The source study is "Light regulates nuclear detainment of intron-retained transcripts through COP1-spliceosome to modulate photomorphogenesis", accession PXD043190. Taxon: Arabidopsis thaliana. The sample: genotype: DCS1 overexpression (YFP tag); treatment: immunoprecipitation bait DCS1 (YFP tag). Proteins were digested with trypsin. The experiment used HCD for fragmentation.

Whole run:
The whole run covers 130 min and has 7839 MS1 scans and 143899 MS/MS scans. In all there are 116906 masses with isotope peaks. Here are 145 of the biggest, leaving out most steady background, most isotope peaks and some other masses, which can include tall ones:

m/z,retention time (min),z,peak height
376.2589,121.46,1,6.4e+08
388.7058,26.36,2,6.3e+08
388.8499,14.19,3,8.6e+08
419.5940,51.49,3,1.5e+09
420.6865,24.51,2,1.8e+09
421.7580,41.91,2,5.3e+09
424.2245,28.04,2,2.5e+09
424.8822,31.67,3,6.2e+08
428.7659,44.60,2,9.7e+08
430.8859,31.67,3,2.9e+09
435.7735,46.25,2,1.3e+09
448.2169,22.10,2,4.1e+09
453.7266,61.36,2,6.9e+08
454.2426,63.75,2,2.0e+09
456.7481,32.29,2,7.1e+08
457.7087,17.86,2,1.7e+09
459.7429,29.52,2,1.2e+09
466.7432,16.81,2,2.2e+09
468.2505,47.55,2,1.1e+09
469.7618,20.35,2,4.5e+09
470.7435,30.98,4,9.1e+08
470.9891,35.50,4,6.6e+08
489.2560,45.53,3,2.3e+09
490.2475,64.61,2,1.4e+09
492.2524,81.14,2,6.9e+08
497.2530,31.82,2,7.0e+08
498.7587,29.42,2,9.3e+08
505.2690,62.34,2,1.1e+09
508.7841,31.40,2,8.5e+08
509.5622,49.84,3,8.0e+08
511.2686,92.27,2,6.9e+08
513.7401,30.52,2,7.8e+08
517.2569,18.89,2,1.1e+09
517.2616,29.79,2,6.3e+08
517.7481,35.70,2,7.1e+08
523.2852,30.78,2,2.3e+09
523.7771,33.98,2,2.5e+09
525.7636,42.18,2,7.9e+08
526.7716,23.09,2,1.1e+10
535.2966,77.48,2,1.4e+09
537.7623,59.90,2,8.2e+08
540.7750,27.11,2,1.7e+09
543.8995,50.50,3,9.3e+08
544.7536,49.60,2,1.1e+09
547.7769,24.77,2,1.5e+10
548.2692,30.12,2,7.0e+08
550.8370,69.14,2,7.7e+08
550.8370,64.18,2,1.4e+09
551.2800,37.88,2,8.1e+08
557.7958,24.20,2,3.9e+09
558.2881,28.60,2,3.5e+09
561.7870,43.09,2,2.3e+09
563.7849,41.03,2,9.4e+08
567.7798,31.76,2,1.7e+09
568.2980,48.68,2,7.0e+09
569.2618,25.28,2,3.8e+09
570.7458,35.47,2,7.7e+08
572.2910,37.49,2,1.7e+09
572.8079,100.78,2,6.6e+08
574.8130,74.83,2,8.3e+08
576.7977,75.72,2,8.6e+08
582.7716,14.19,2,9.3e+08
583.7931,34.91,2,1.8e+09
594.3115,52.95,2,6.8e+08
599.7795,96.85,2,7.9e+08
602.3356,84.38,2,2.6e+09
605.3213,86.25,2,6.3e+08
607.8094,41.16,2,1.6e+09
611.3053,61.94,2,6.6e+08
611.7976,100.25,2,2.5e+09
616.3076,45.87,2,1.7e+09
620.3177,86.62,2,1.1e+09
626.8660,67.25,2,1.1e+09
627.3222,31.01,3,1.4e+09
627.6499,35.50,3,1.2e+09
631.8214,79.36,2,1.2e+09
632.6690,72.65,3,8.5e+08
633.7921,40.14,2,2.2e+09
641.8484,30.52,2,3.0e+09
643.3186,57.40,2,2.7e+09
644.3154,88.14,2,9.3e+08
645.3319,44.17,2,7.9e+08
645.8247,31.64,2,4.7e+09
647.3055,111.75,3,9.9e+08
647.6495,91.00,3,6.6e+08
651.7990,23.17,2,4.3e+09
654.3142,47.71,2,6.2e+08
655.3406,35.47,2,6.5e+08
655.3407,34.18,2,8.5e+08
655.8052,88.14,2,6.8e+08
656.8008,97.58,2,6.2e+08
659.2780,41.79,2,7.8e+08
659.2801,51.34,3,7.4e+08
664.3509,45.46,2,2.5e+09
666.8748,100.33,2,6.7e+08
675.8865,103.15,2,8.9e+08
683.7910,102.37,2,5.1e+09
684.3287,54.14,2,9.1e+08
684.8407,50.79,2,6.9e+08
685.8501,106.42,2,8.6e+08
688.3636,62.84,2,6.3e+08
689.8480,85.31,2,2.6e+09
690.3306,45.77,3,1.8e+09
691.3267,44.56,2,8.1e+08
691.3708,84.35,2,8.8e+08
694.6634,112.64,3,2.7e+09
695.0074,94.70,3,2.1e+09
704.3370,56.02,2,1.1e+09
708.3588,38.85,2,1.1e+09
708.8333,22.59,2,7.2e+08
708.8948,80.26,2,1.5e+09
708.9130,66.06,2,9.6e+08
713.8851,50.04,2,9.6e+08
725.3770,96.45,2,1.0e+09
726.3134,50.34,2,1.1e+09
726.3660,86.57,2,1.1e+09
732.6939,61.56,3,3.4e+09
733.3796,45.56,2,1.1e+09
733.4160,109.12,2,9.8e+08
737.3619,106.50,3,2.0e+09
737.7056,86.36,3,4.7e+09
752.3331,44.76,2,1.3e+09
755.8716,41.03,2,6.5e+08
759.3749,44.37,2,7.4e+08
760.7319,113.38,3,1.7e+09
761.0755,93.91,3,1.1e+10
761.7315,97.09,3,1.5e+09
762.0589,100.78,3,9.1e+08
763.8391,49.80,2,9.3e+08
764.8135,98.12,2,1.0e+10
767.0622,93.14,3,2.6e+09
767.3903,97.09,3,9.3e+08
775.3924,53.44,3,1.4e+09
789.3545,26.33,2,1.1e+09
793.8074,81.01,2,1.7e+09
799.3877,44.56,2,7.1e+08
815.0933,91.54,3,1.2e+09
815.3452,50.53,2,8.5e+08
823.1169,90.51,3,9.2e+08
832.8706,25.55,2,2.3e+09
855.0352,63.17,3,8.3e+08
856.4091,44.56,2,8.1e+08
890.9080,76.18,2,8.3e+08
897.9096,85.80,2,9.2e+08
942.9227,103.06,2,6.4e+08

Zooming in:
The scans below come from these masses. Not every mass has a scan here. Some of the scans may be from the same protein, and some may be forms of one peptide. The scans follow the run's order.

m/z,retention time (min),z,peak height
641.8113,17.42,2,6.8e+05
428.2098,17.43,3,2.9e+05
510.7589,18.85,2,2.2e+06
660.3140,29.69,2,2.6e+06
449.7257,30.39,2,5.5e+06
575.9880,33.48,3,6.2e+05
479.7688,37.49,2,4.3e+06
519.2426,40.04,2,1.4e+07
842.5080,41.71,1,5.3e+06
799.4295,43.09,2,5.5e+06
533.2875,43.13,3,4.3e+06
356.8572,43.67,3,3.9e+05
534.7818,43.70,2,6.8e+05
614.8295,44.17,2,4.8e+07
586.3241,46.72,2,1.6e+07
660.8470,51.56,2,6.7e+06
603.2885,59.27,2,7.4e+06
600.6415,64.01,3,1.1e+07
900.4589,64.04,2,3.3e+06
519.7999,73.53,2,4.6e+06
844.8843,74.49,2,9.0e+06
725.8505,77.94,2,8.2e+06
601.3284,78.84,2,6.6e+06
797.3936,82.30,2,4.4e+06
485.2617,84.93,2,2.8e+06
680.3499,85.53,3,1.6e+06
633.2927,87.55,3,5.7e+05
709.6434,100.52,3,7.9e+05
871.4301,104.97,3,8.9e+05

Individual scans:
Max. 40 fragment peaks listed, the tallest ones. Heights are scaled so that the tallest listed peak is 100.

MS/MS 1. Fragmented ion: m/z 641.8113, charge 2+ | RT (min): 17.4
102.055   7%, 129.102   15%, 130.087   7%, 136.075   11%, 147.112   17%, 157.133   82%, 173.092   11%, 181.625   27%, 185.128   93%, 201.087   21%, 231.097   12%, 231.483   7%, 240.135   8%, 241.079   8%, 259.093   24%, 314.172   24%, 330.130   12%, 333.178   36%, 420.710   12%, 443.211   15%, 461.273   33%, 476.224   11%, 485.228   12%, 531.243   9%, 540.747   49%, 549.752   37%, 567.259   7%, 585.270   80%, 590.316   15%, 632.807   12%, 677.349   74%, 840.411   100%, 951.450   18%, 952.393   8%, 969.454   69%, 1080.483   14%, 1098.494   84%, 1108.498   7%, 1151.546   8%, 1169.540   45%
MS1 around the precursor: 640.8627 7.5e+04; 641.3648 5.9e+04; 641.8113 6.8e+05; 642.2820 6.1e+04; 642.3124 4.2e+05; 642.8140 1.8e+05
Peak assignments: y1 +K 147.11, y3 +GE 333.18, y4 +K 461.27, y5 +E 590.32, y6 +S 677.35, y7 +Y 840.41, y7++ 420.71, y8 +E 969.45, y8++ 485.23, y9 +E 1098.49, y9++ 549.75, y10 +A 1169.54, y10++ 585.27, b2 +LA 185.13, b3 +E 314.17, b4 +E 443.21, y1-H2O 129.10, y1-NH3 130.09, y8-H2O 951.45, y8-H2O++ 476.22, y9-H2O 1080.48, y9-H2O++ 540.75, a2 157.13, precursor-H2O++ 632.81, int. AE-CO 173.09, int. AE 201.09, int. EE-CO 231.10, int. EE 259.09, int. AEE 330.13, Imm-E 102.06, Imm-Y 136.08
First choice: LAEEYSEKGEK, very high, 99%

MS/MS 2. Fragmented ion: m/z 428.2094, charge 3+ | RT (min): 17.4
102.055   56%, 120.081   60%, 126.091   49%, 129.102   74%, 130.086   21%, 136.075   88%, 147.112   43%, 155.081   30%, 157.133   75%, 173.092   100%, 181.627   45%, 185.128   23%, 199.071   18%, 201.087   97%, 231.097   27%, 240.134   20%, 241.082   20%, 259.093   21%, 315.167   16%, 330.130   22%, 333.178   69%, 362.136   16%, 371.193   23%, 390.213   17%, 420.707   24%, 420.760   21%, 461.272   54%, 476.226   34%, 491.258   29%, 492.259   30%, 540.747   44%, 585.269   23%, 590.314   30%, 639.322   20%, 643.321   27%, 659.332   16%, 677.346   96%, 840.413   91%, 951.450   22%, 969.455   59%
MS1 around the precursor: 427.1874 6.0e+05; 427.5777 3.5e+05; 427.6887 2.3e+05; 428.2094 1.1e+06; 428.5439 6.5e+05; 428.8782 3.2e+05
The same neutral mass as scan 1, at another charge and at about the same time. Recurring here: that scan's y3, y4, y5, y6, y7, y7++, y8 and y10++.
Peak assignments: y1 +K 147.11, y3 +GE 333.18, y4 +K 461.27, y5 +E 590.31, y6 +S 677.35, y7 +Y 840.41, y7++ 420.71, y8 +E 969.46, y10++ +AE 585.27, b2 +LA 185.13, y1-H2O 129.10, y1-NH3 130.09, y3-H2O 315.17, y6-H2O 659.33, y8-H2O 951.45, y8-H2O++ 476.23, y9-H2O++ 540.75, a2 157.13, int. AE-CO 173.09, int. AE 201.09, int. EE-CO 231.10, int. EE-H2O 241.08, int. EE 259.09, int. AEE 330.13, Imm-E 102.06, Imm-Y 136.08
First choice: LAEEYSEKGEK, very high, 99%

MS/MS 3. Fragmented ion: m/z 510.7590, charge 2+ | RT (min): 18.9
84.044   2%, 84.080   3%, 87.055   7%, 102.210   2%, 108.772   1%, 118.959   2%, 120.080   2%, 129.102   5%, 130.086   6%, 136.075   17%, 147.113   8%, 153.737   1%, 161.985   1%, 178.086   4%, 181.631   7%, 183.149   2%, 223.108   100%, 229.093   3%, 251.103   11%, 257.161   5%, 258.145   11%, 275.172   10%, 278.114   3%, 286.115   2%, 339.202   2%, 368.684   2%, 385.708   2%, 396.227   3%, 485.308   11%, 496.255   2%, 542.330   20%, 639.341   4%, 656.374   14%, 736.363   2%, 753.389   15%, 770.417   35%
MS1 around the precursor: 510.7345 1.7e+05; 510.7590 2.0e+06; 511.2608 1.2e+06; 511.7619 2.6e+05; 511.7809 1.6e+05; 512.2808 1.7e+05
Peak assignments: y1 +K 147.11, y2 +Q 275.17, y4 +PI 485.31, y5 +G 542.33, y6 +N 656.37, y7 +N 770.42, y7++ 385.71, b2 +SY 251.10, y1-H2O 129.10, y1-NH3 130.09, y2-H2O 257.16, y2-NH3 258.15, y6-NH3 639.34, y7-NH3 753.39, a2 223.11, int. NN 229.09, int. YN 278.11, int. NNG 286.12, int. PIQ 339.20, int. GPIQ 396.23, Imm-Q-NH3 84.04, Imm-K-NH3 84.08, Imm-N 87.06, Imm-Y 136.08
First choice: SYNNGPIQK, very high, 99%

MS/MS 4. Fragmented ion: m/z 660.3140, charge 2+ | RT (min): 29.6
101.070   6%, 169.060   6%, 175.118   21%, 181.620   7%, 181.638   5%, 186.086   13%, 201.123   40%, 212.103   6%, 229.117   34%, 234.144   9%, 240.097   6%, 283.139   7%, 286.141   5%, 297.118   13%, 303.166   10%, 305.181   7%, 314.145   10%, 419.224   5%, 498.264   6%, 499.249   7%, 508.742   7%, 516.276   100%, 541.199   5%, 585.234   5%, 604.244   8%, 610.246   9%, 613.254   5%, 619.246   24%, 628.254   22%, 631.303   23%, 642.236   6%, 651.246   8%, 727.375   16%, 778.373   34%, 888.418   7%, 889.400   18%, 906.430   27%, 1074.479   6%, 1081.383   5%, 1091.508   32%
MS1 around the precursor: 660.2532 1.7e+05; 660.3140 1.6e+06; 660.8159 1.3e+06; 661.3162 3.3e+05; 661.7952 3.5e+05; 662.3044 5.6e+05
Peak assignments: y2 +SK 234.14, y3 +A 305.18, y4 +N 419.22, y5 +P 516.28, y6 +D 631.30, y7 +F 778.37, y8 +Q 906.43, y10 +GQ 1091.51, b2 +VE 229.12, b3 +G 286.14, y5-H2O 498.26, y5-NH3 499.25, y8-H2O 888.42, y8-NH3 889.40, y9-H2O++ 508.74, y10-NH3 1074.48, a2 201.12, int. GQ 186.09, int. PN 212.10, int. PNA 283.14, int. GQQ 314.15, Imm-Q 101.07
First choice: VEGQQFDPNASK, very high, 99%

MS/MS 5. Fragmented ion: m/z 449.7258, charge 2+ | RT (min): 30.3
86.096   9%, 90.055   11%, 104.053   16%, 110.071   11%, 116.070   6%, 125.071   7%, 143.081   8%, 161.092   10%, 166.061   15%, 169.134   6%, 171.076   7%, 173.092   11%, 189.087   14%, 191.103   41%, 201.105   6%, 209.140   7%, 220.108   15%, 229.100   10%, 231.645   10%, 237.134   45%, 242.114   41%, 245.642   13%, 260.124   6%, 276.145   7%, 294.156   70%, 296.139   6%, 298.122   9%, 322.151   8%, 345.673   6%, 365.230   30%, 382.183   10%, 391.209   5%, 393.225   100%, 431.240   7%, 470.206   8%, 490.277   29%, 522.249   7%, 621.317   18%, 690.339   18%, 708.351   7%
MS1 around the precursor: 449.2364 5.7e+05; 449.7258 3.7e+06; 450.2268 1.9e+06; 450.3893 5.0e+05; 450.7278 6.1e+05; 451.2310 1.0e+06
Peak assignments: y1 +A 90.06, y2 +T 191.10, b2 +VH 237.13, b3 +G 294.16, b4 +V 393.23, b5 +P 490.28, b5++ 245.64, b6 +M 621.32, b7 +S 708.35, y2-H2O 173.09, y3-H2O 260.12, b3-H2O 276.15, b7-H2O 690.34, b7-H2O++ 345.67, a2 209.14, a4 365.23, int. ST-CO 161.09, int. ST-H2O 171.08, int. ST 189.09, int. PM-CO 201.11, int. PM 229.10, int. HGVP 391.21, Imm-M 104.05, Imm-H 110.07
First choice: VHGVPMSTA, very high, 99%

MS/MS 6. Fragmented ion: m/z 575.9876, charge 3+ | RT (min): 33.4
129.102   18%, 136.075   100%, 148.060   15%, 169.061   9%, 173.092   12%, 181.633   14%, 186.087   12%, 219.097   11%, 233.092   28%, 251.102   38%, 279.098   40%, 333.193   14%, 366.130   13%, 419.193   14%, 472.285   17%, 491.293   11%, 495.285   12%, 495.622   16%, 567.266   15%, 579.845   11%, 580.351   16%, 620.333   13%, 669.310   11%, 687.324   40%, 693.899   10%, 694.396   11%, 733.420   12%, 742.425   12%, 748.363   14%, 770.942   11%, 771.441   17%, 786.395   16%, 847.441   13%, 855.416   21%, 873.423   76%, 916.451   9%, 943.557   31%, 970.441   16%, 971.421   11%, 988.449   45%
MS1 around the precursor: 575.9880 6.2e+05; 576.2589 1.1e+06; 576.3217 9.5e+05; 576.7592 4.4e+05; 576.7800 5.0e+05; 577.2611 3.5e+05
Peak assignments: y4 491.29, y5 +E 620.33, y6 +L 733.42, y8 +PL 943.56, y8++ 472.29, y10++ +SK 579.85, y12++ +EV 693.90, y13++ +P 742.43, y13+++ 495.29, y14++ +G 770.94, b2 +AN 186.09, y1-H2O 129.10, b2-NH3 169.06, y13+++ 13C 495.62, y10++ 13C 580.35, y12++ 13C 694.40, y14++ 13C 771.44
First choice: ANGPEVSKPLLETSRK, very high, 99%

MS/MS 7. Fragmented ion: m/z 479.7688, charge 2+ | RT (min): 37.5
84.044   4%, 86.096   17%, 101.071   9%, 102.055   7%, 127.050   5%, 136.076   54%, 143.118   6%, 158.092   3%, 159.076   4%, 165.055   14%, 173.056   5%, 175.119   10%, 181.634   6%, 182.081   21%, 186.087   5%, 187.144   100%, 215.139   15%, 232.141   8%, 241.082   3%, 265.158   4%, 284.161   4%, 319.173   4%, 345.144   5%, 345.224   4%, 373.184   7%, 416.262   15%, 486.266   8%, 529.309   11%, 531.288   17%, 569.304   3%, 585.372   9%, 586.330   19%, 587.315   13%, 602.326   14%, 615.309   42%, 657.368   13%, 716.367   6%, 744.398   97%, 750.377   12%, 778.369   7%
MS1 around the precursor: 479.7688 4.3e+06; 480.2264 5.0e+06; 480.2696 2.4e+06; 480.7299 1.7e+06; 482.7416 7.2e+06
Peak assignments: y1 +R 175.12, y3 +GS 319.17, y5 +PL 529.31, y5++ 265.16, y6 +G 586.33, y7 +A 657.37, y8 +S 744.40, b2 +TI 215.14, y1-NH3 158.09, y6-NH3 569.30, b3-H2O 284.16, a2 187.14, int. SA 159.08, Imm-L/I 86.10
First choice: TISAGPLGSR, very high, 99%

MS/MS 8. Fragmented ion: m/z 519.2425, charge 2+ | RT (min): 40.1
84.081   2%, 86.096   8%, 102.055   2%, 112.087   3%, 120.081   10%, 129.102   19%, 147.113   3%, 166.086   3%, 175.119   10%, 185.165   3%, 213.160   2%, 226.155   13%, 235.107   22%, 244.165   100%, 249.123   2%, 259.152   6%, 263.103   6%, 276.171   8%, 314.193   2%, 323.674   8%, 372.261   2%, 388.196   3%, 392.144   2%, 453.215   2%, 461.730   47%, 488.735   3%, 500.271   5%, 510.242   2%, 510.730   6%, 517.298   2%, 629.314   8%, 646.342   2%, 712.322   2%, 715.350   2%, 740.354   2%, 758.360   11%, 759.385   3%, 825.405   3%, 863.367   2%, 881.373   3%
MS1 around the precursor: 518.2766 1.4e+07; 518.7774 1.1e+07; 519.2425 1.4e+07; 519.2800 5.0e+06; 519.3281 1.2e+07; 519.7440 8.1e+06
Peak assignments: y1 +R 175.12, y3 +WR 517.30, y4 +E 646.34, y4++ 323.67, y5++ +E 388.20, y6++ +F 461.73, b2 +DF 263.10, b3 +E 392.14, b6 +EWR 863.37, y2-NH3 314.19, y3-NH3 500.27, y4-NH3 629.31, y5-NH3 758.36, y6-NH3++ 453.22, a2 235.11, precursor-H2O++ 510.24, precursor-NH3++ 510.73, Imm-E 102.06, Imm-R-NH3 112.09, Imm-F 120.08
First choice: DFEEWRR, very high, 99%

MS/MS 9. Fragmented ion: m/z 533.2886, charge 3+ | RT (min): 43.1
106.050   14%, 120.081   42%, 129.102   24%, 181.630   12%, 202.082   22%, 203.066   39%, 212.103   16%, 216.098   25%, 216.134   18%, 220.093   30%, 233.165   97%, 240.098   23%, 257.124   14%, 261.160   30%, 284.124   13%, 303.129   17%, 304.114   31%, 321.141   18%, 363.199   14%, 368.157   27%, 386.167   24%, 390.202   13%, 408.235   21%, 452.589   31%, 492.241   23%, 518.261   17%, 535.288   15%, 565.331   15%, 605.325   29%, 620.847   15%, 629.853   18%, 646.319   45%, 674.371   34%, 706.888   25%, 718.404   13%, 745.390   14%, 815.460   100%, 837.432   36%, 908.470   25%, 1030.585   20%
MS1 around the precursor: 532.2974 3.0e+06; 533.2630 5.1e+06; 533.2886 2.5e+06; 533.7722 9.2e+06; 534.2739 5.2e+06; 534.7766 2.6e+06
Relative to scan 6, the neutral mass is about 128.10 Da lighter. Shifted by that mass, divided by the ion's charge: scan 6's y4 to 363.20 (y3 here), y5 to 492.24 (y4 here), y6 to 605.33 (y5 here), y8 to 815.46 (y7 here), y8++ to 408.24 (y7++ here).
Peak assignments: y3 +TSR 363.20, y4 +E 492.24, y5 +L 605.33, y6 +L 718.40, y7 +P 815.46, y7++ 408.24, y9 +SK 1030.59, y10++ +V 565.33, y11++ +E 629.85, y12+++ +P 452.59, y13++ +G 706.89, y11-H2O++ 620.85, int. GPE 284.12
First choice: ANGPEVSKPLLETSR, very high, 99%

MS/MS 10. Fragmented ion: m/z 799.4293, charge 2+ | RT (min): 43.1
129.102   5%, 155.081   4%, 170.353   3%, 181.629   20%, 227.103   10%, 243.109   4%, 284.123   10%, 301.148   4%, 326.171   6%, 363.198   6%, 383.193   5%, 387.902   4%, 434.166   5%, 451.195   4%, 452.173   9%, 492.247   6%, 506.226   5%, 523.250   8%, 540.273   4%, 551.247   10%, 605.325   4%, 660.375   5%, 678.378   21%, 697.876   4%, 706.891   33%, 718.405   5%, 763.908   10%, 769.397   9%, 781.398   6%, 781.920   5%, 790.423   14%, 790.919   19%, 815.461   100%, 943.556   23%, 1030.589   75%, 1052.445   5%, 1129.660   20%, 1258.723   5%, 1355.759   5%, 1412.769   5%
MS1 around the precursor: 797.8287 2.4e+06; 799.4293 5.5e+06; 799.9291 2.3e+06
The same neutral mass as scan 9, at another charge and at about the same time. The peaks in common include scan 9's y3, y4, y5, y6, y7, y9 and y13++.
Peak assignments: y3 +TSR 363.20, y4 +E 492.25, y5 +L 605.33, y6 +L 718.41, y7 +P 815.46, y8 +K 943.56, y9 +S 1030.59, y10 +V 1129.66, y12 +PE 1355.76, y12++ 678.38, y13 +G 1412.77, y13++ 706.89, y14++ +N 763.91, b3 +ANG 243.11, y13-H2O++ 697.88, b5-H2O 451.20, b5-NH3 452.17, b6-NH3 551.25, b8-H2O++ 383.19, precursor-H2O++ 790.42, precursor-NH3++ 790.92, int. GP 155.08, int. PE 227.10, int. GPE 284.12, int. PEV 326.17
First choice: ANGPEVSKPLLETSR, very high, 99%

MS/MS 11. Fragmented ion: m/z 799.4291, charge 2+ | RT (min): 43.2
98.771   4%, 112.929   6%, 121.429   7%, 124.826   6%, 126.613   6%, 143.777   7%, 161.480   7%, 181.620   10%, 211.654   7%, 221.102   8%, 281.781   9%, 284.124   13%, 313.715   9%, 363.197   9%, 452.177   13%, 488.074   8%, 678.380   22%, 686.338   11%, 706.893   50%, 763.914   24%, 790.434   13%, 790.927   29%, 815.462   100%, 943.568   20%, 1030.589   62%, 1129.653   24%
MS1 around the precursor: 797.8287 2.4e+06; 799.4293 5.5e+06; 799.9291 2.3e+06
The same neutral mass as scan 9, in a different charge state and at about the same time. The peaks in common include that scan's y3, y7, y9 and y13++.
Peak assignments: y3 +TSR 363.20, y7 815.46, y8 +K 943.57, y9 +S 1030.59, y10 +V 1129.65, y12++ +PE 678.38, y13++ +G 706.89, y14++ +N 763.91, b5-NH3 452.18, precursor-H2O++ 790.43, precursor-NH3++ 790.93, int. GPE 284.12
First choice: ANGPEVSKPLLETSR, very high, 99%

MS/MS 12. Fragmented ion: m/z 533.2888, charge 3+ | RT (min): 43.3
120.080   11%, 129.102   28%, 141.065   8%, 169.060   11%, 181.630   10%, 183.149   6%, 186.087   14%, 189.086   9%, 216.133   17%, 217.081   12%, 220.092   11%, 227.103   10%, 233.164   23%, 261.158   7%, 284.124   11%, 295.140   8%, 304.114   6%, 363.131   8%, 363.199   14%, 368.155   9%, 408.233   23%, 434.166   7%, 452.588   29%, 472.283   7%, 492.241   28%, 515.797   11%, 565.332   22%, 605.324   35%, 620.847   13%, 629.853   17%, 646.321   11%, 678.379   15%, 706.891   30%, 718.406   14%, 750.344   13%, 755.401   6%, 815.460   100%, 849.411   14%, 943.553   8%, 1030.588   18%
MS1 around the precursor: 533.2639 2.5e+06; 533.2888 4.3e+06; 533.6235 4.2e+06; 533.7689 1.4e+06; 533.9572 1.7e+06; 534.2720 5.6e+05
Same neutral mass as scan 10, in a different charge state and at about the same time. Recurring here: that scan's y4, y5, y6, y7, y8, y9, y12++ and y13++.
Peak assignments: y3 +TSR 363.20, y4 +E 492.24, y5 +L 605.32, y6 +L 718.41, y7 +P 815.46, y7++ 408.23, y8 +K 943.55, y8++ 472.28, y9 +S 1030.59, y9++ 515.80, y10++ +V 565.33, y11++ +E 629.85, y12++ +P 678.38, y12+++ 452.59, y13++ +G 706.89, b2 +AN 186.09, y11-H2O++ 620.85, y14-NH3++ 755.40, b2-NH3 169.06, int. TS 189.09, int. SK 216.13, int. PE 227.10, int. GPE 284.12
First choice: ANGPEVSKPLLETSR, very high, 99%

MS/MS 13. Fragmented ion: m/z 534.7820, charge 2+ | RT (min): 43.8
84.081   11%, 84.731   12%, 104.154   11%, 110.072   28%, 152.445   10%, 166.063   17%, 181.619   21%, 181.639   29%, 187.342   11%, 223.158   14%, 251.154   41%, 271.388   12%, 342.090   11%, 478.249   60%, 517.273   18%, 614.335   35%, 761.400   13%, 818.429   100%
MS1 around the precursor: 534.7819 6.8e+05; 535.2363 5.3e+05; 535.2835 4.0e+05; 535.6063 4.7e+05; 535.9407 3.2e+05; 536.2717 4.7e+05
Peak assignments: y4 517.27, y5 +P 614.34, y6 +F 761.40, y7 +G 818.43, y8++ +H 478.25, b2 +LH 251.15, a2 223.16, Imm-H 110.07
First choice: LHGFPDNIR, very high, 99%

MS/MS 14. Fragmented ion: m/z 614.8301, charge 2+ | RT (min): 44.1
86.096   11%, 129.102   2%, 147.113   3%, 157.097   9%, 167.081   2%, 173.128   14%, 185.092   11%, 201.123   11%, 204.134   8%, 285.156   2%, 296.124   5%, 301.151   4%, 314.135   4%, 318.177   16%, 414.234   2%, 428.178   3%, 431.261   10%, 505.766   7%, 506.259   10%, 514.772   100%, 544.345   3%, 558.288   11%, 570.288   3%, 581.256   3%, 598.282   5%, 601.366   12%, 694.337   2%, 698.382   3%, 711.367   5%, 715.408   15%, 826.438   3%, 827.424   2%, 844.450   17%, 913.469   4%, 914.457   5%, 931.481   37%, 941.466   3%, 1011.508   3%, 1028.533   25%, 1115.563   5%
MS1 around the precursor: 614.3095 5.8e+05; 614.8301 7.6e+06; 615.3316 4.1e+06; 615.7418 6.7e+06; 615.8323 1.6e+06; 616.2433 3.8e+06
Peak assignments: y1 +K 147.11, y2 +G 204.13, y3 +N 318.18, y4 +I 431.26, y5 +L 544.35, y6 +G 601.37, y7 +N 715.41, y8 +E 844.45, y9 +S 931.48, y10 +P 1028.53, y10++ 514.77, y11 +S 1115.56, y11++ 558.29, b2 +IS 201.12, y1-H2O 129.10, y3-NH3 301.15, y4-NH3 414.23, y7-NH3 698.38, y8-H2O 826.44, y8-NH3 827.42, y9-H2O 913.47, y9-NH3 914.46, y10-NH3 1011.51, y10-H2O++ 505.77, y10-NH3++ 506.26, a2 173.13, int. SP-CO 157.10, int. SP-H2O 167.08, int. SP 185.09, int. NGL 285.16, int. PSE-H2O 296.12, int. PSE 314.14, int. PSEN 428.18, int. PSENGL 598.28, Imm-L/I 86.10
First choice: ISPSENGLINGK, very high, 99%

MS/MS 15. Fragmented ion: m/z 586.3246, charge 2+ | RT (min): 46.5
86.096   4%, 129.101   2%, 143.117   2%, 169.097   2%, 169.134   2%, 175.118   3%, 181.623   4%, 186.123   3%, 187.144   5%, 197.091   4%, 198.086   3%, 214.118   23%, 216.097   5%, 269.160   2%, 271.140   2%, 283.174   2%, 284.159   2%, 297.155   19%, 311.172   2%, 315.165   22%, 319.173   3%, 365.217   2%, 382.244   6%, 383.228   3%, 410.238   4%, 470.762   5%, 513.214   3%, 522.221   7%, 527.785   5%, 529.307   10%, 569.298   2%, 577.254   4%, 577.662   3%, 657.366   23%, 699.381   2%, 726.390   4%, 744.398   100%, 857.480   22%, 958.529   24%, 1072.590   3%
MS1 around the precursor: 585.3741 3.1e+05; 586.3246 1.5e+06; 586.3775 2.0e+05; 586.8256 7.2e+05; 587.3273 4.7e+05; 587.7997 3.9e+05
Compared with scan 7, the neutral mass is about 213.11 Da heavier. Shared peaks include that scan's y1, y3, y5, y7 and y8.
Peak assignments: y1 +R 175.12, y3 +GS 319.17, y5 +PL 529.31, y7 +AG 657.37, y8 +S 744.40, y9 +I 857.48, y10 +T 958.53, b2 +VN 214.12, b3 +T 315.17, y8-H2O 726.39, y10-H2O++ 470.76, y11-H2O++ 527.79, b2-NH3 197.09, b3-H2O 297.16, b4-H2O 410.24, a2 186.12, int. NT-H2O 198.09, int. NT 216.10, Imm-L/I 86.10
First choice: VNTISAGPLGSR, very high, 99%

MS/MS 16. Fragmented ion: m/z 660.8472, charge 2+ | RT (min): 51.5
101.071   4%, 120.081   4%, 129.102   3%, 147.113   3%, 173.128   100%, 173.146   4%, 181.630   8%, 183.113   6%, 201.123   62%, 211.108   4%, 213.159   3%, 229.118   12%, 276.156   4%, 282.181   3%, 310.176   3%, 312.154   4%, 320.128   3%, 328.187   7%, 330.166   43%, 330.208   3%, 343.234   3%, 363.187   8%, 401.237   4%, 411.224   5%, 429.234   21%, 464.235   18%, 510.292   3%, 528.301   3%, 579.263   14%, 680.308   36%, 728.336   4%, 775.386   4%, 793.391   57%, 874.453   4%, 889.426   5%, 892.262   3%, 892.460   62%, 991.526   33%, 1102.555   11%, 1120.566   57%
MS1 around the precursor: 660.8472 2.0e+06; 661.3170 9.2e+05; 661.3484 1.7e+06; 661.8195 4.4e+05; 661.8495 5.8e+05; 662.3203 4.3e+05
Peak assignments: y1 +K 147.11, y2 +E 276.16, y3 +S 363.19, y4 +T 464.24, y5 +D 579.26, y6 +T 680.31, y7 +L 793.39, y8 +V 892.46, y9 +V 991.53, y10 +E 1120.57, b2 +TV 201.12, b3 +E 330.17, b4 +V 429.23, b5 +V 528.30, y1-H2O 129.10, y7-H2O 775.39, y8-H2O 874.45, y10-H2O 1102.56, b2-H2O 183.11, b3-H2O 312.15, b4-H2O 411.22, b5-H2O 510.29, a2 173.13, a4 401.24, int. VE-H2O 211.11, int. VL 213.16, int. VE 229.12, int. VEV-H2O 310.18, int. VEV 328.19
First choice: TVEVVLTDTSEK, very high, 99%

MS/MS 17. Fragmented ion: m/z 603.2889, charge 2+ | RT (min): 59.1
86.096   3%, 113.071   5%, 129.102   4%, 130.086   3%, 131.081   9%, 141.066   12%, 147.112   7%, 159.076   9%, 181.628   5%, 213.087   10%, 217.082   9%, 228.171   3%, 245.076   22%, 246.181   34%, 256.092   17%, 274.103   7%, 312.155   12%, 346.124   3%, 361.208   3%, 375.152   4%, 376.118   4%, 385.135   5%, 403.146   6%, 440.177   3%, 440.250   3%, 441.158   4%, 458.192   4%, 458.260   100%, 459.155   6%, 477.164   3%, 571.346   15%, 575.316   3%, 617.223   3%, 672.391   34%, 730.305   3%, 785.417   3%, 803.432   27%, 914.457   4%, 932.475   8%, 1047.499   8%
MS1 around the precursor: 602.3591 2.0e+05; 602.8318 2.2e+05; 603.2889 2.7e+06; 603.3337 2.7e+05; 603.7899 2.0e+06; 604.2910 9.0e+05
Peak assignments: y1 +K 147.11, y2 +V 246.18, y3 +D 361.21, y4 +P 458.26, y5 +I 571.35, y6 +T 672.39, y7 +M 803.43, y8 +E 932.48, y9 +D 1047.50, b2 +GT 159.08, b3 +D 274.10, b4 +E 403.15, y1-H2O 129.10, y1-NH3 130.09, y2-H2O 228.17, y4-H2O 440.25, y7-H2O 785.42, y8-H2O 914.46, b2-H2O 141.07, b3-H2O 256.09, b4-H2O 385.14, b6-H2O 617.22, b7-H2O 730.31, a2 131.08, a4 375.15, int. PD 213.09, int. TD 217.08, int. DE 245.08, int. PDV 312.16, int. TDE 346.12, int. DEM 376.12, int. TDEM 477.16, Imm-L/I 86.10
First choice: GTDEMTIPDVK, very high, 99%

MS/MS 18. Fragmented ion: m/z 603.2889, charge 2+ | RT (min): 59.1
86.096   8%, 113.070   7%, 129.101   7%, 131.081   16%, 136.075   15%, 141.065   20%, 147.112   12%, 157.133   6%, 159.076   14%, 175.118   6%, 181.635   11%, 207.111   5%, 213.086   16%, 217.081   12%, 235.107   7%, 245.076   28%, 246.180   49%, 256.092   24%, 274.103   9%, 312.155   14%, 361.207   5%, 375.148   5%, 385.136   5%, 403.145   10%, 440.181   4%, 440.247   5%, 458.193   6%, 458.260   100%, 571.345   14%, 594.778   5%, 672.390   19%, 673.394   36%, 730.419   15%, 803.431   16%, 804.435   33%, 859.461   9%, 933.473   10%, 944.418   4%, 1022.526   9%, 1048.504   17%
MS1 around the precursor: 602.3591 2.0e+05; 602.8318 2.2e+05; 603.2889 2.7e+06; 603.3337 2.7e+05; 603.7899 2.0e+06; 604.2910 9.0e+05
The same precursor as scan 17 and at about the same time. Shared peaks include scan 17's b4, y1, y2, y3, y4, y5, y6 and y7.
Peak assignments: y1 +K 147.11, y2 +V 246.18, y3 +D 361.21, y4 +P 458.26, y5 +I 571.35, y6 +T 672.39, y7 +M 803.43, b2 +GT 159.08, b3 +D 274.10, b4 +E 403.15, y1-H2O 129.10, y4-H2O 440.25, b2-H2O 141.07, b3-H2O 256.09, b4-H2O 385.14, a2 131.08, a4 375.15, precursor-NH3++ 594.78, int. PD 213.09, int. TD 217.08, int. DE 245.08, int. PDV 312.16, Imm-L/I 86.10
First choice: GTDEMTIPDVK, very high, 99%

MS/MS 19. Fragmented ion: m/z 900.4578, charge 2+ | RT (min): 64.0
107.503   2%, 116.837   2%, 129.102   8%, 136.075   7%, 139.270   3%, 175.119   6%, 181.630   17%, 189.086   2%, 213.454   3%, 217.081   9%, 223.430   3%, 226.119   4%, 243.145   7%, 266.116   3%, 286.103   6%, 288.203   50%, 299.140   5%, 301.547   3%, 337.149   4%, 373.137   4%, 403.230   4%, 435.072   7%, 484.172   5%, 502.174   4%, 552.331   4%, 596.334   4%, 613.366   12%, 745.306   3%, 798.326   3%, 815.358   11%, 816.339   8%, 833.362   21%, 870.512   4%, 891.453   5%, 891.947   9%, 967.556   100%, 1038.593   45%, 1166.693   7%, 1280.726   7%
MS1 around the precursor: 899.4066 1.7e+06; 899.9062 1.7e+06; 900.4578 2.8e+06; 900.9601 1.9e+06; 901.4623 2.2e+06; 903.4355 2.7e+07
Peak assignments: y1 +R 175.12, y2 +L 288.20, y3 +D 403.23, y5 +PI 613.37, y9 967.56, y10 +A 1038.59, y11 +K 1166.69, y12 +N 1280.73, b2 +SE 217.08, b8 833.36, y5-NH3 596.33, b3-H2O 286.10, b4-H2O 373.14, b5-H2O 502.17, b7-NH3 745.31, b8-H2O 815.36, b8-NH3 816.34, a2 189.09, precursor-H2O++ 891.45, precursor-NH3++ 891.95, int. NK 243.15
First choice: SESSENKAPSGLPIDLR, very high, 99%

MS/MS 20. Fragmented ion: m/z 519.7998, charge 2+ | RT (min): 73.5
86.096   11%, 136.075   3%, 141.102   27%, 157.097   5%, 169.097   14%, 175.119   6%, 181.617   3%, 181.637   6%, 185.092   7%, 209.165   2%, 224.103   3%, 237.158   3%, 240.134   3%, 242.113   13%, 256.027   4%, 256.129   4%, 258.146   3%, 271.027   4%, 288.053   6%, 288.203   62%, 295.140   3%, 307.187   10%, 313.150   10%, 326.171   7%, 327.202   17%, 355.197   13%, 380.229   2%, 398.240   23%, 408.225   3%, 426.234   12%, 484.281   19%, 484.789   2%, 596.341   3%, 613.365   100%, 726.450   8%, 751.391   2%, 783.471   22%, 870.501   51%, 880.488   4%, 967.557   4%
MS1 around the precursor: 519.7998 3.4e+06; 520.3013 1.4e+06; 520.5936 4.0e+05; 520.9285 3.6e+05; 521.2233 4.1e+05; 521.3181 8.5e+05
Compared with scan 19, this peptide measures about 761.32 Da lighter. Shared peaks include scan 19's y1, y2, y5 and y9.
Peak assignments: y1 +R 175.12, y2 +L 288.20, y5 +PID 613.37, y5++ 307.19, y6 +L 726.45, y7 +G 783.47, y8 +S 870.50, y9 +P 967.56, y9++ 484.28, b2 +AP 169.10, b3 +S 256.13, b4 +G 313.15, b5 +L 426.23, b8 +PID 751.39, y5-NH3 596.34, b4-H2O 295.14, b5-H2O 408.23, a2 141.10, a5 398.24, int. PS-CO 157.10, int. PS 185.09, int. PSG-H2O 224.10, int. SGL-H2O 240.13, int. PSG 242.11, int. SGL 258.15, int. PID 326.17, int. PSGL 355.20, Imm-L/I 86.10
First choice: APSGLPIDLR, very high, 99%

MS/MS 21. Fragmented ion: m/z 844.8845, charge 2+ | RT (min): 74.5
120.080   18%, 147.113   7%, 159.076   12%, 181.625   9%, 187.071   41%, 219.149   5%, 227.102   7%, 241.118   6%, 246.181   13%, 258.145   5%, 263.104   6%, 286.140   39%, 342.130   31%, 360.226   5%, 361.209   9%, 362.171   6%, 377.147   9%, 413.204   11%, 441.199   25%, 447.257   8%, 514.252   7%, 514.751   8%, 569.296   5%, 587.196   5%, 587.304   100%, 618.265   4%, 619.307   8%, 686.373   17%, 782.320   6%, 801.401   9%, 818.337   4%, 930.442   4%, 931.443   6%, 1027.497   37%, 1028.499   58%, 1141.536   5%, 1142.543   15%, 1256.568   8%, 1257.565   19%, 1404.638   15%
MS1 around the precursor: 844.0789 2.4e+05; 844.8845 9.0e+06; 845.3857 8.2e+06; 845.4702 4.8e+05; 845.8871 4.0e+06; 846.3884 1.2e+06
Peak assignments: y1 +K 147.11, y2 +V 246.18, y3 +D 361.21, y5 +PE 587.30, y6 +V 686.37, y7 +D 801.40, y8 +E 930.44, y9 +P 1027.50, y9++ 514.25, y10 +N 1141.54, y11 +D 1256.57, b2 +DA 187.07, b3 +V 286.14, y5-H2O 569.30, a2 159.08, a3 258.15, int. PE 227.10, int. FD 263.10, int. PED 342.13, int. VFD 362.17, int. FDN 377.15, int. PEDV 441.20, Imm-F 120.08, y9++ 13C 514.75
First choice: DAVFDNPEDVPEDVK, very high, 99%

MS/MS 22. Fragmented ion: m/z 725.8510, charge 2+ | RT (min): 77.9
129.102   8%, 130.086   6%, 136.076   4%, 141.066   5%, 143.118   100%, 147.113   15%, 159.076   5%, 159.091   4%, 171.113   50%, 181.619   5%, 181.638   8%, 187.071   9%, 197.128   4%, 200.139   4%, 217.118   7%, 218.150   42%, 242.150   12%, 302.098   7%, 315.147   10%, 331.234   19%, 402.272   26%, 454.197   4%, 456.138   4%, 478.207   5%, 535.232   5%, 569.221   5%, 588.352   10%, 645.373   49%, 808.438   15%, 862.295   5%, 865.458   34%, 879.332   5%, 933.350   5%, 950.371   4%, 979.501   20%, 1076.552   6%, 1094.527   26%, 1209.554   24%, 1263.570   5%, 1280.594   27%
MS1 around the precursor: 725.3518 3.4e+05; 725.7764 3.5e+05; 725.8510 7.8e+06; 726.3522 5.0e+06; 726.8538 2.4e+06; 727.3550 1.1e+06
Peak assignments: y1 +K 147.11, y2 +A 218.15, y3 +I 331.23, y4 +A 402.27, y5 +W 588.35, y6 +G 645.37, y7 +Y 808.44, y8 +G 865.46, y9 +N 979.50, y10 +D 1094.53, y11 +D 1209.55, y12 +A 1280.59, b2 +GI 171.11, b3 +A 242.15, y1-H2O 129.10, y1-NH3 130.09, y2-H2O 200.14, y12-NH3 1263.57, b5-H2O 454.20, b6-NH3 569.22, a2 143.12, int. AD-CO 159.08, int. AD 187.07, int. ADD 302.10, int. GWA 315.15, int. YGWA 478.21, Imm-Y 136.08, Imm-W 159.09
First choice: GIADDNGYGWAIAK, very high, 99%

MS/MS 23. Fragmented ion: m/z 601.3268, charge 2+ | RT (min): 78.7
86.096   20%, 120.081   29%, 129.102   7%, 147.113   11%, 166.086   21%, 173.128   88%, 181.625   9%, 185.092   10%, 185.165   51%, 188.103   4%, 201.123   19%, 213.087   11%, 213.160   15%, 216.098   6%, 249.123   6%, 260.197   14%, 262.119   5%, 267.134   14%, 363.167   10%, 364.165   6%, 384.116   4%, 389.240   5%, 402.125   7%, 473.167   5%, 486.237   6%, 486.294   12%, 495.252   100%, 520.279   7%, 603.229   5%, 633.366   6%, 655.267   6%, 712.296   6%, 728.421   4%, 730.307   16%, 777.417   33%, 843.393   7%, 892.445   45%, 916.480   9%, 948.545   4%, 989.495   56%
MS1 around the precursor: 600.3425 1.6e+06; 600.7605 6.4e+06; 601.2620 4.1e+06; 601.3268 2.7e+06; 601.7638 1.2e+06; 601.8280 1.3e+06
Peak assignments: y1 +K 147.11, y2 +I 260.20, y3 +E 389.24, y4 +M 520.28, y5 +L 633.37, y7 +GS 777.42, y8 +D 892.45, y9 +P 989.50, y9++ 495.25, b2 +VL 213.16, y1-H2O 129.10, a2 185.17, int. SL-CO 173.13, int. PD-CO 185.09, int. SL 201.12, int. PD 213.09, Imm-L/I 86.10
First choice: VLPDGSLMEIK, very high, 99%

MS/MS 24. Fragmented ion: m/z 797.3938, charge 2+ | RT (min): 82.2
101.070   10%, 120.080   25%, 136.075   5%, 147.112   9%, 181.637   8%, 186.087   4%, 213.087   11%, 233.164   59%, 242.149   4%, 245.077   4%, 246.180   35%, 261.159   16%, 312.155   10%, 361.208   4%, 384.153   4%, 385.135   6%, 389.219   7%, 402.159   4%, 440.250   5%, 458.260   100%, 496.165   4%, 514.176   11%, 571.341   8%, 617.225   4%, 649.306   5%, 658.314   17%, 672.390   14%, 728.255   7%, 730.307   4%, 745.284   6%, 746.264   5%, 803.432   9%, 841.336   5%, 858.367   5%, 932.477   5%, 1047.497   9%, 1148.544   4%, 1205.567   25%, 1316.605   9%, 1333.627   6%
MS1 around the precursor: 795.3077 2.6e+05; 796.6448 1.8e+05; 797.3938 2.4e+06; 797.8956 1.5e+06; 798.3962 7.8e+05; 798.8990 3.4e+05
Compared with scan 17, the neutral mass is about 388.21 Da heavier. The peaks in common include that scan's y2, y3, y4, y5, y6, y7, y8 and y9.
Peak assignments: y1 +K 147.11, y2 +V 246.18, y3 +D 361.21, y4 +P 458.26, y5 +I 571.34, y6 +T 672.39, y7 +M 803.43, y8 +E 932.48, y9 +D 1047.50, y10 +T 1148.54, y11 +G 1205.57, y12 +Q 1333.63, b2 +FI 261.16, b3 +Q 389.22, y4-H2O 440.25, y12-NH3 1316.61, y12-H2O++ 658.31, a2 233.16, int. QG 186.09, int. PD 213.09, int. IQ 242.15, int. DE 245.08, int. PDV 312.16, int. QGTD 402.16, Imm-Q 101.07, Imm-F 120.08
First choice: FIQGTDEMTIPDVK, very high, 99%

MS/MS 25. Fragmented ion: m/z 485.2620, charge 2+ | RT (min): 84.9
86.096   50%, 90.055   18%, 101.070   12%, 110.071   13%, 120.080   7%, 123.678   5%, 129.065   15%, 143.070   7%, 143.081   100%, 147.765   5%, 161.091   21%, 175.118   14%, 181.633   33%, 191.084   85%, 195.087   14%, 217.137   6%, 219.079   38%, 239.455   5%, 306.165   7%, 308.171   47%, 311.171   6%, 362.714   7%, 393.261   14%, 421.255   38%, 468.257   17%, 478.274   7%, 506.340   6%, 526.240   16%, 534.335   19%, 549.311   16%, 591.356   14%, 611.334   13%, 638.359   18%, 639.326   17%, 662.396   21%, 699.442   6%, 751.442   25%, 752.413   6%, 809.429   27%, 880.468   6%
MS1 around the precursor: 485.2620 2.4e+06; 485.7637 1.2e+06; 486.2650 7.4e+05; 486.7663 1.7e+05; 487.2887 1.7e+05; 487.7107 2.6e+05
Peak assignments: y1 +A 90.06, y2 +A 161.09, y7 638.36, y8 +I 751.44, b2 +SM 219.08, b5 +IGH 526.24, b6 +L 639.33, b7 +L 752.41, b8 +G 809.43, b9 +A 880.47, y2-H2O 143.08, a2 191.08, a6 611.33, int. GA-CO 101.07, int. GA 129.07, int. GH 195.09, int. IGH 308.17, int. IGHL 421.26, Imm-L/I 86.10, Imm-H 110.07
First choice: SMIGHLLGAA, very high, 99%

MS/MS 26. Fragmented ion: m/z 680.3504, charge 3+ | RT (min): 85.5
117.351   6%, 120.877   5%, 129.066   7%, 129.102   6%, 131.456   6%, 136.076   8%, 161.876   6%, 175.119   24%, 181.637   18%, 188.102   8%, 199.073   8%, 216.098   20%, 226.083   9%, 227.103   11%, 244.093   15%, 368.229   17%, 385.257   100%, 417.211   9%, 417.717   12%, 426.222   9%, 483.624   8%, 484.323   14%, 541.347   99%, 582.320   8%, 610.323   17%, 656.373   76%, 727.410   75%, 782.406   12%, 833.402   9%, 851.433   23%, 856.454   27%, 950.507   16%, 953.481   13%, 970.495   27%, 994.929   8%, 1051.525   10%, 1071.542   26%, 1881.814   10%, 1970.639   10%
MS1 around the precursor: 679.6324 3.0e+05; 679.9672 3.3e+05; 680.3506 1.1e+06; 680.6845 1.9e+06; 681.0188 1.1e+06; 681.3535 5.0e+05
Peak assignments: y1 +R 175.12, y3 +PL 385.26, y4 +V 484.32, y5 +G 541.35, y6 +D 656.37, y7 +A 727.41, y8 +E 856.45, y9 +N 970.50, y10 +T 1071.54, b7 610.32, b9 +AT 782.41, y3-NH3 368.23, b10-H2O 851.43, a2 129.10, int. TN-CO 188.10, int. TN 216.10, int. NE-H2O 226.08, int. PE 227.10, int. NE 244.09
First choice: VGPEGGLATSVTNEADGVPLR, very high, 99%

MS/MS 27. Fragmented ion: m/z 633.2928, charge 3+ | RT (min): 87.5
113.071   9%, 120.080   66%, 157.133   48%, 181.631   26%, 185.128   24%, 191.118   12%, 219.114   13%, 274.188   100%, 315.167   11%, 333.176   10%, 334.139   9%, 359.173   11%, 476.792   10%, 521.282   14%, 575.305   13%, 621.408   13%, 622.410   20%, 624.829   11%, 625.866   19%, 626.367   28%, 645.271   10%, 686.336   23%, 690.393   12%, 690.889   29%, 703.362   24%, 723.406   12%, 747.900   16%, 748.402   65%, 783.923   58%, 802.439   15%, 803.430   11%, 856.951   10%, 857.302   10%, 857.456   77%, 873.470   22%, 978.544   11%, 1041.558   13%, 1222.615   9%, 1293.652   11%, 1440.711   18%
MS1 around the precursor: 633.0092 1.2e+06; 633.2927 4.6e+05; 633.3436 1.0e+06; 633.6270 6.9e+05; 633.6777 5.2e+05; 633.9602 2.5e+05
Peak assignments: y3 +EGK 333.18, y5 +EL 575.31, y6 +Q 703.36, y7 +V 802.44, y8 +A 873.47, y10 +PA 1041.56, y10++ 521.28, y3-H2O 315.17, y6-NH3 686.34, Imm-F 120.08
First choice: GMFGM(+15.99)TTDPAAVQELEGK, low, 50% / GM(+15.99)FGMTTDPAAVQELEGK, low, 40%
The site of the modification is ambiguous.

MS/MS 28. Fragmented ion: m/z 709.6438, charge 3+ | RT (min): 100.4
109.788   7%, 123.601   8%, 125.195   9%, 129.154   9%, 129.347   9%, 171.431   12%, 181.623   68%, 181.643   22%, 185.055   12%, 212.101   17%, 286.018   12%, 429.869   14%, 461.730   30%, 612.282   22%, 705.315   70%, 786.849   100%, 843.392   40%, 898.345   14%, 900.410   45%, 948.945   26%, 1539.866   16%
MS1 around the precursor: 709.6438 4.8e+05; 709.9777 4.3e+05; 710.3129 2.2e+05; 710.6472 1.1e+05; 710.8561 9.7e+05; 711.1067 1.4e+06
Peak assignments: y6++ 461.73, y8++ +WD 612.28, y10++ +GE 705.32, y11++ +Y 786.85, y12++ +L 843.39, y13++ +N 900.41, y14++ +P 948.95, int. PN 212.10
First choice: DDPNLYGEWDFEEWRR, high, 90%

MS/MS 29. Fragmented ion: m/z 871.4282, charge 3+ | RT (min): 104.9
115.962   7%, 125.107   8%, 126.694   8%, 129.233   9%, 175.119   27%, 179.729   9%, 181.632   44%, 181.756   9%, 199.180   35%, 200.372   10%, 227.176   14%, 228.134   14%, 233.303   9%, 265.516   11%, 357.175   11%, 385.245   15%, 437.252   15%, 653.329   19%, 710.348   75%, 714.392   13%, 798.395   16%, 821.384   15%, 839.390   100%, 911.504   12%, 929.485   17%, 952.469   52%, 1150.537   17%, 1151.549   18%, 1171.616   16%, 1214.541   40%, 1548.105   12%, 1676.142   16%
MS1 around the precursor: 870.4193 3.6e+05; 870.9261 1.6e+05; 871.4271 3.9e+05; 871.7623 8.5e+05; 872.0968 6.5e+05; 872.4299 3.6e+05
Peak assignments: y1 +R 175.12, y3 +YV 437.25, y5 +SE 653.33, y6 +G 710.35, y7 +E 839.39, y8 +I 952.47, y10 +DM(+15.99) 1214.54, b2 +IL 227.18, b4 +TG 385.25, b7 +LTD 714.39, b9 +SQ 929.49, b11 +LE 1171.62, y7-H2O 821.38, y10-CH4SO 1150.54, a2 199.18, int. NL 228.13, int. LEN 357.18, y10-CH4SO 13C 1151.55
First choice: ILTGLTDSQLENLDM(+15.99)IEGSEYVR, very high, 99%

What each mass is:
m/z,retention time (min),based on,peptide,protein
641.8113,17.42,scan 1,LAEEYSEKGEK,GSTF8
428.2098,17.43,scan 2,LAEEYSEKGEK,GSTF8
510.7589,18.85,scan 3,SYNNGPIQK,MOD1
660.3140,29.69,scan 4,VEGQQFDPNASK,GSTF8
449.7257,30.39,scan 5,VHGVPMSTA,GSTF8
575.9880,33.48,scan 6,ANGPEVSKPLLETSRK,MOD1
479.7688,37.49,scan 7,TISAGPLGSR,MOD1
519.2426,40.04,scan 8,DFEEWRR,AIG2B
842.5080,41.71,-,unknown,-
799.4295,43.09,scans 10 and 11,ANGPEVSKPLLETSR,MOD1
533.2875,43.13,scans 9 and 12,ANGPEVSKPLLETSR,MOD1
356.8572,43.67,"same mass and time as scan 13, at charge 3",LHGFPDNIR,SSL3
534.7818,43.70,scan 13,LHGFPDNIR,SSL3
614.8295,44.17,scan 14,ISPSENGLINGK,AIG2B
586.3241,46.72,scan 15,VNTISAGPLGSR,MOD1
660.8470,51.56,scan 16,TVEVVLTDTSEK,AIG2B
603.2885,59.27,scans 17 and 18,GTDEMTIPDVK,PSB28
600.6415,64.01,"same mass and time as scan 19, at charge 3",SESSENKAPSGLPIDLR,MOD1
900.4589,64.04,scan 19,SESSENKAPSGLPIDLR,MOD1
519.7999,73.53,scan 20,APSGLPIDLR,MOD1
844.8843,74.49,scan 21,DAVFDNPEDVPEDVK,MOD1
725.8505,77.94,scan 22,GIADDNGYGWAIAK,MOD1
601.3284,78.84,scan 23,VLPDGSLMEIK,MOD1
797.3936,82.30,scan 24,FIQGTDEMTIPDVK,PSB28
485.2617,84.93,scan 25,SMIGHLLGAA,KAS2
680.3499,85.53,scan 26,VGPEGGLATSVTNEADGVPLR,SSL3
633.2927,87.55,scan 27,GMFGM(+15.99)TTDPAAVQELEGK (site uncertain),GSTF8
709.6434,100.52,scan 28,DDPNLYGEWDFEEWRR,AIG2B
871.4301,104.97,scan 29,ILTGLTDSQLENLDM(+15.99)IEGSEYVR,AIG2B

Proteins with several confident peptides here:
- Scans 1, 2, 4, 5 and 27: 4 peptides of Glutathione S-transferase F8, chloroplastic (GSTF8, Q96266). These scans cover residues 54-62, 123-133, 152-163 and 172-189 of its 263 residues.
- Scans 3, 6, 7, 9, 10, 11, 12, 15, 19, 20, 21, 22 and 23: 10 peptides of Enoyl-[acyl-carrier-protein] reductase [NADH], chloroplastic (MOD1, Q9SLA8). These scans cover residues 77-93, 101-114, 149-159, 165-179, 214-229, 304-315 and 330-338 of its 390 residues.
- Scans 8, 14, 16, 28 and 29: 5 peptides of Protein AIG2 B (AIG2B, Q9MBH2). These scans cover residues 55-89, 91-102 and 114-129 of its 169 residues.
- Scans 13 and 26: 2 peptides of Protein STRICTOSIDINE SYNTHASE-LIKE 3 (SSL3, Q8VWF6). These scans cover residues 156-176 and 277-285 of its 390 residues.
- Scans 17, 18 and 24: 2 peptides of Photosystem II reaction center PSB28 protein, chloroplastic (PSB28, Q8W0Y8). These scans cover residues 76-89 of its 183 residues.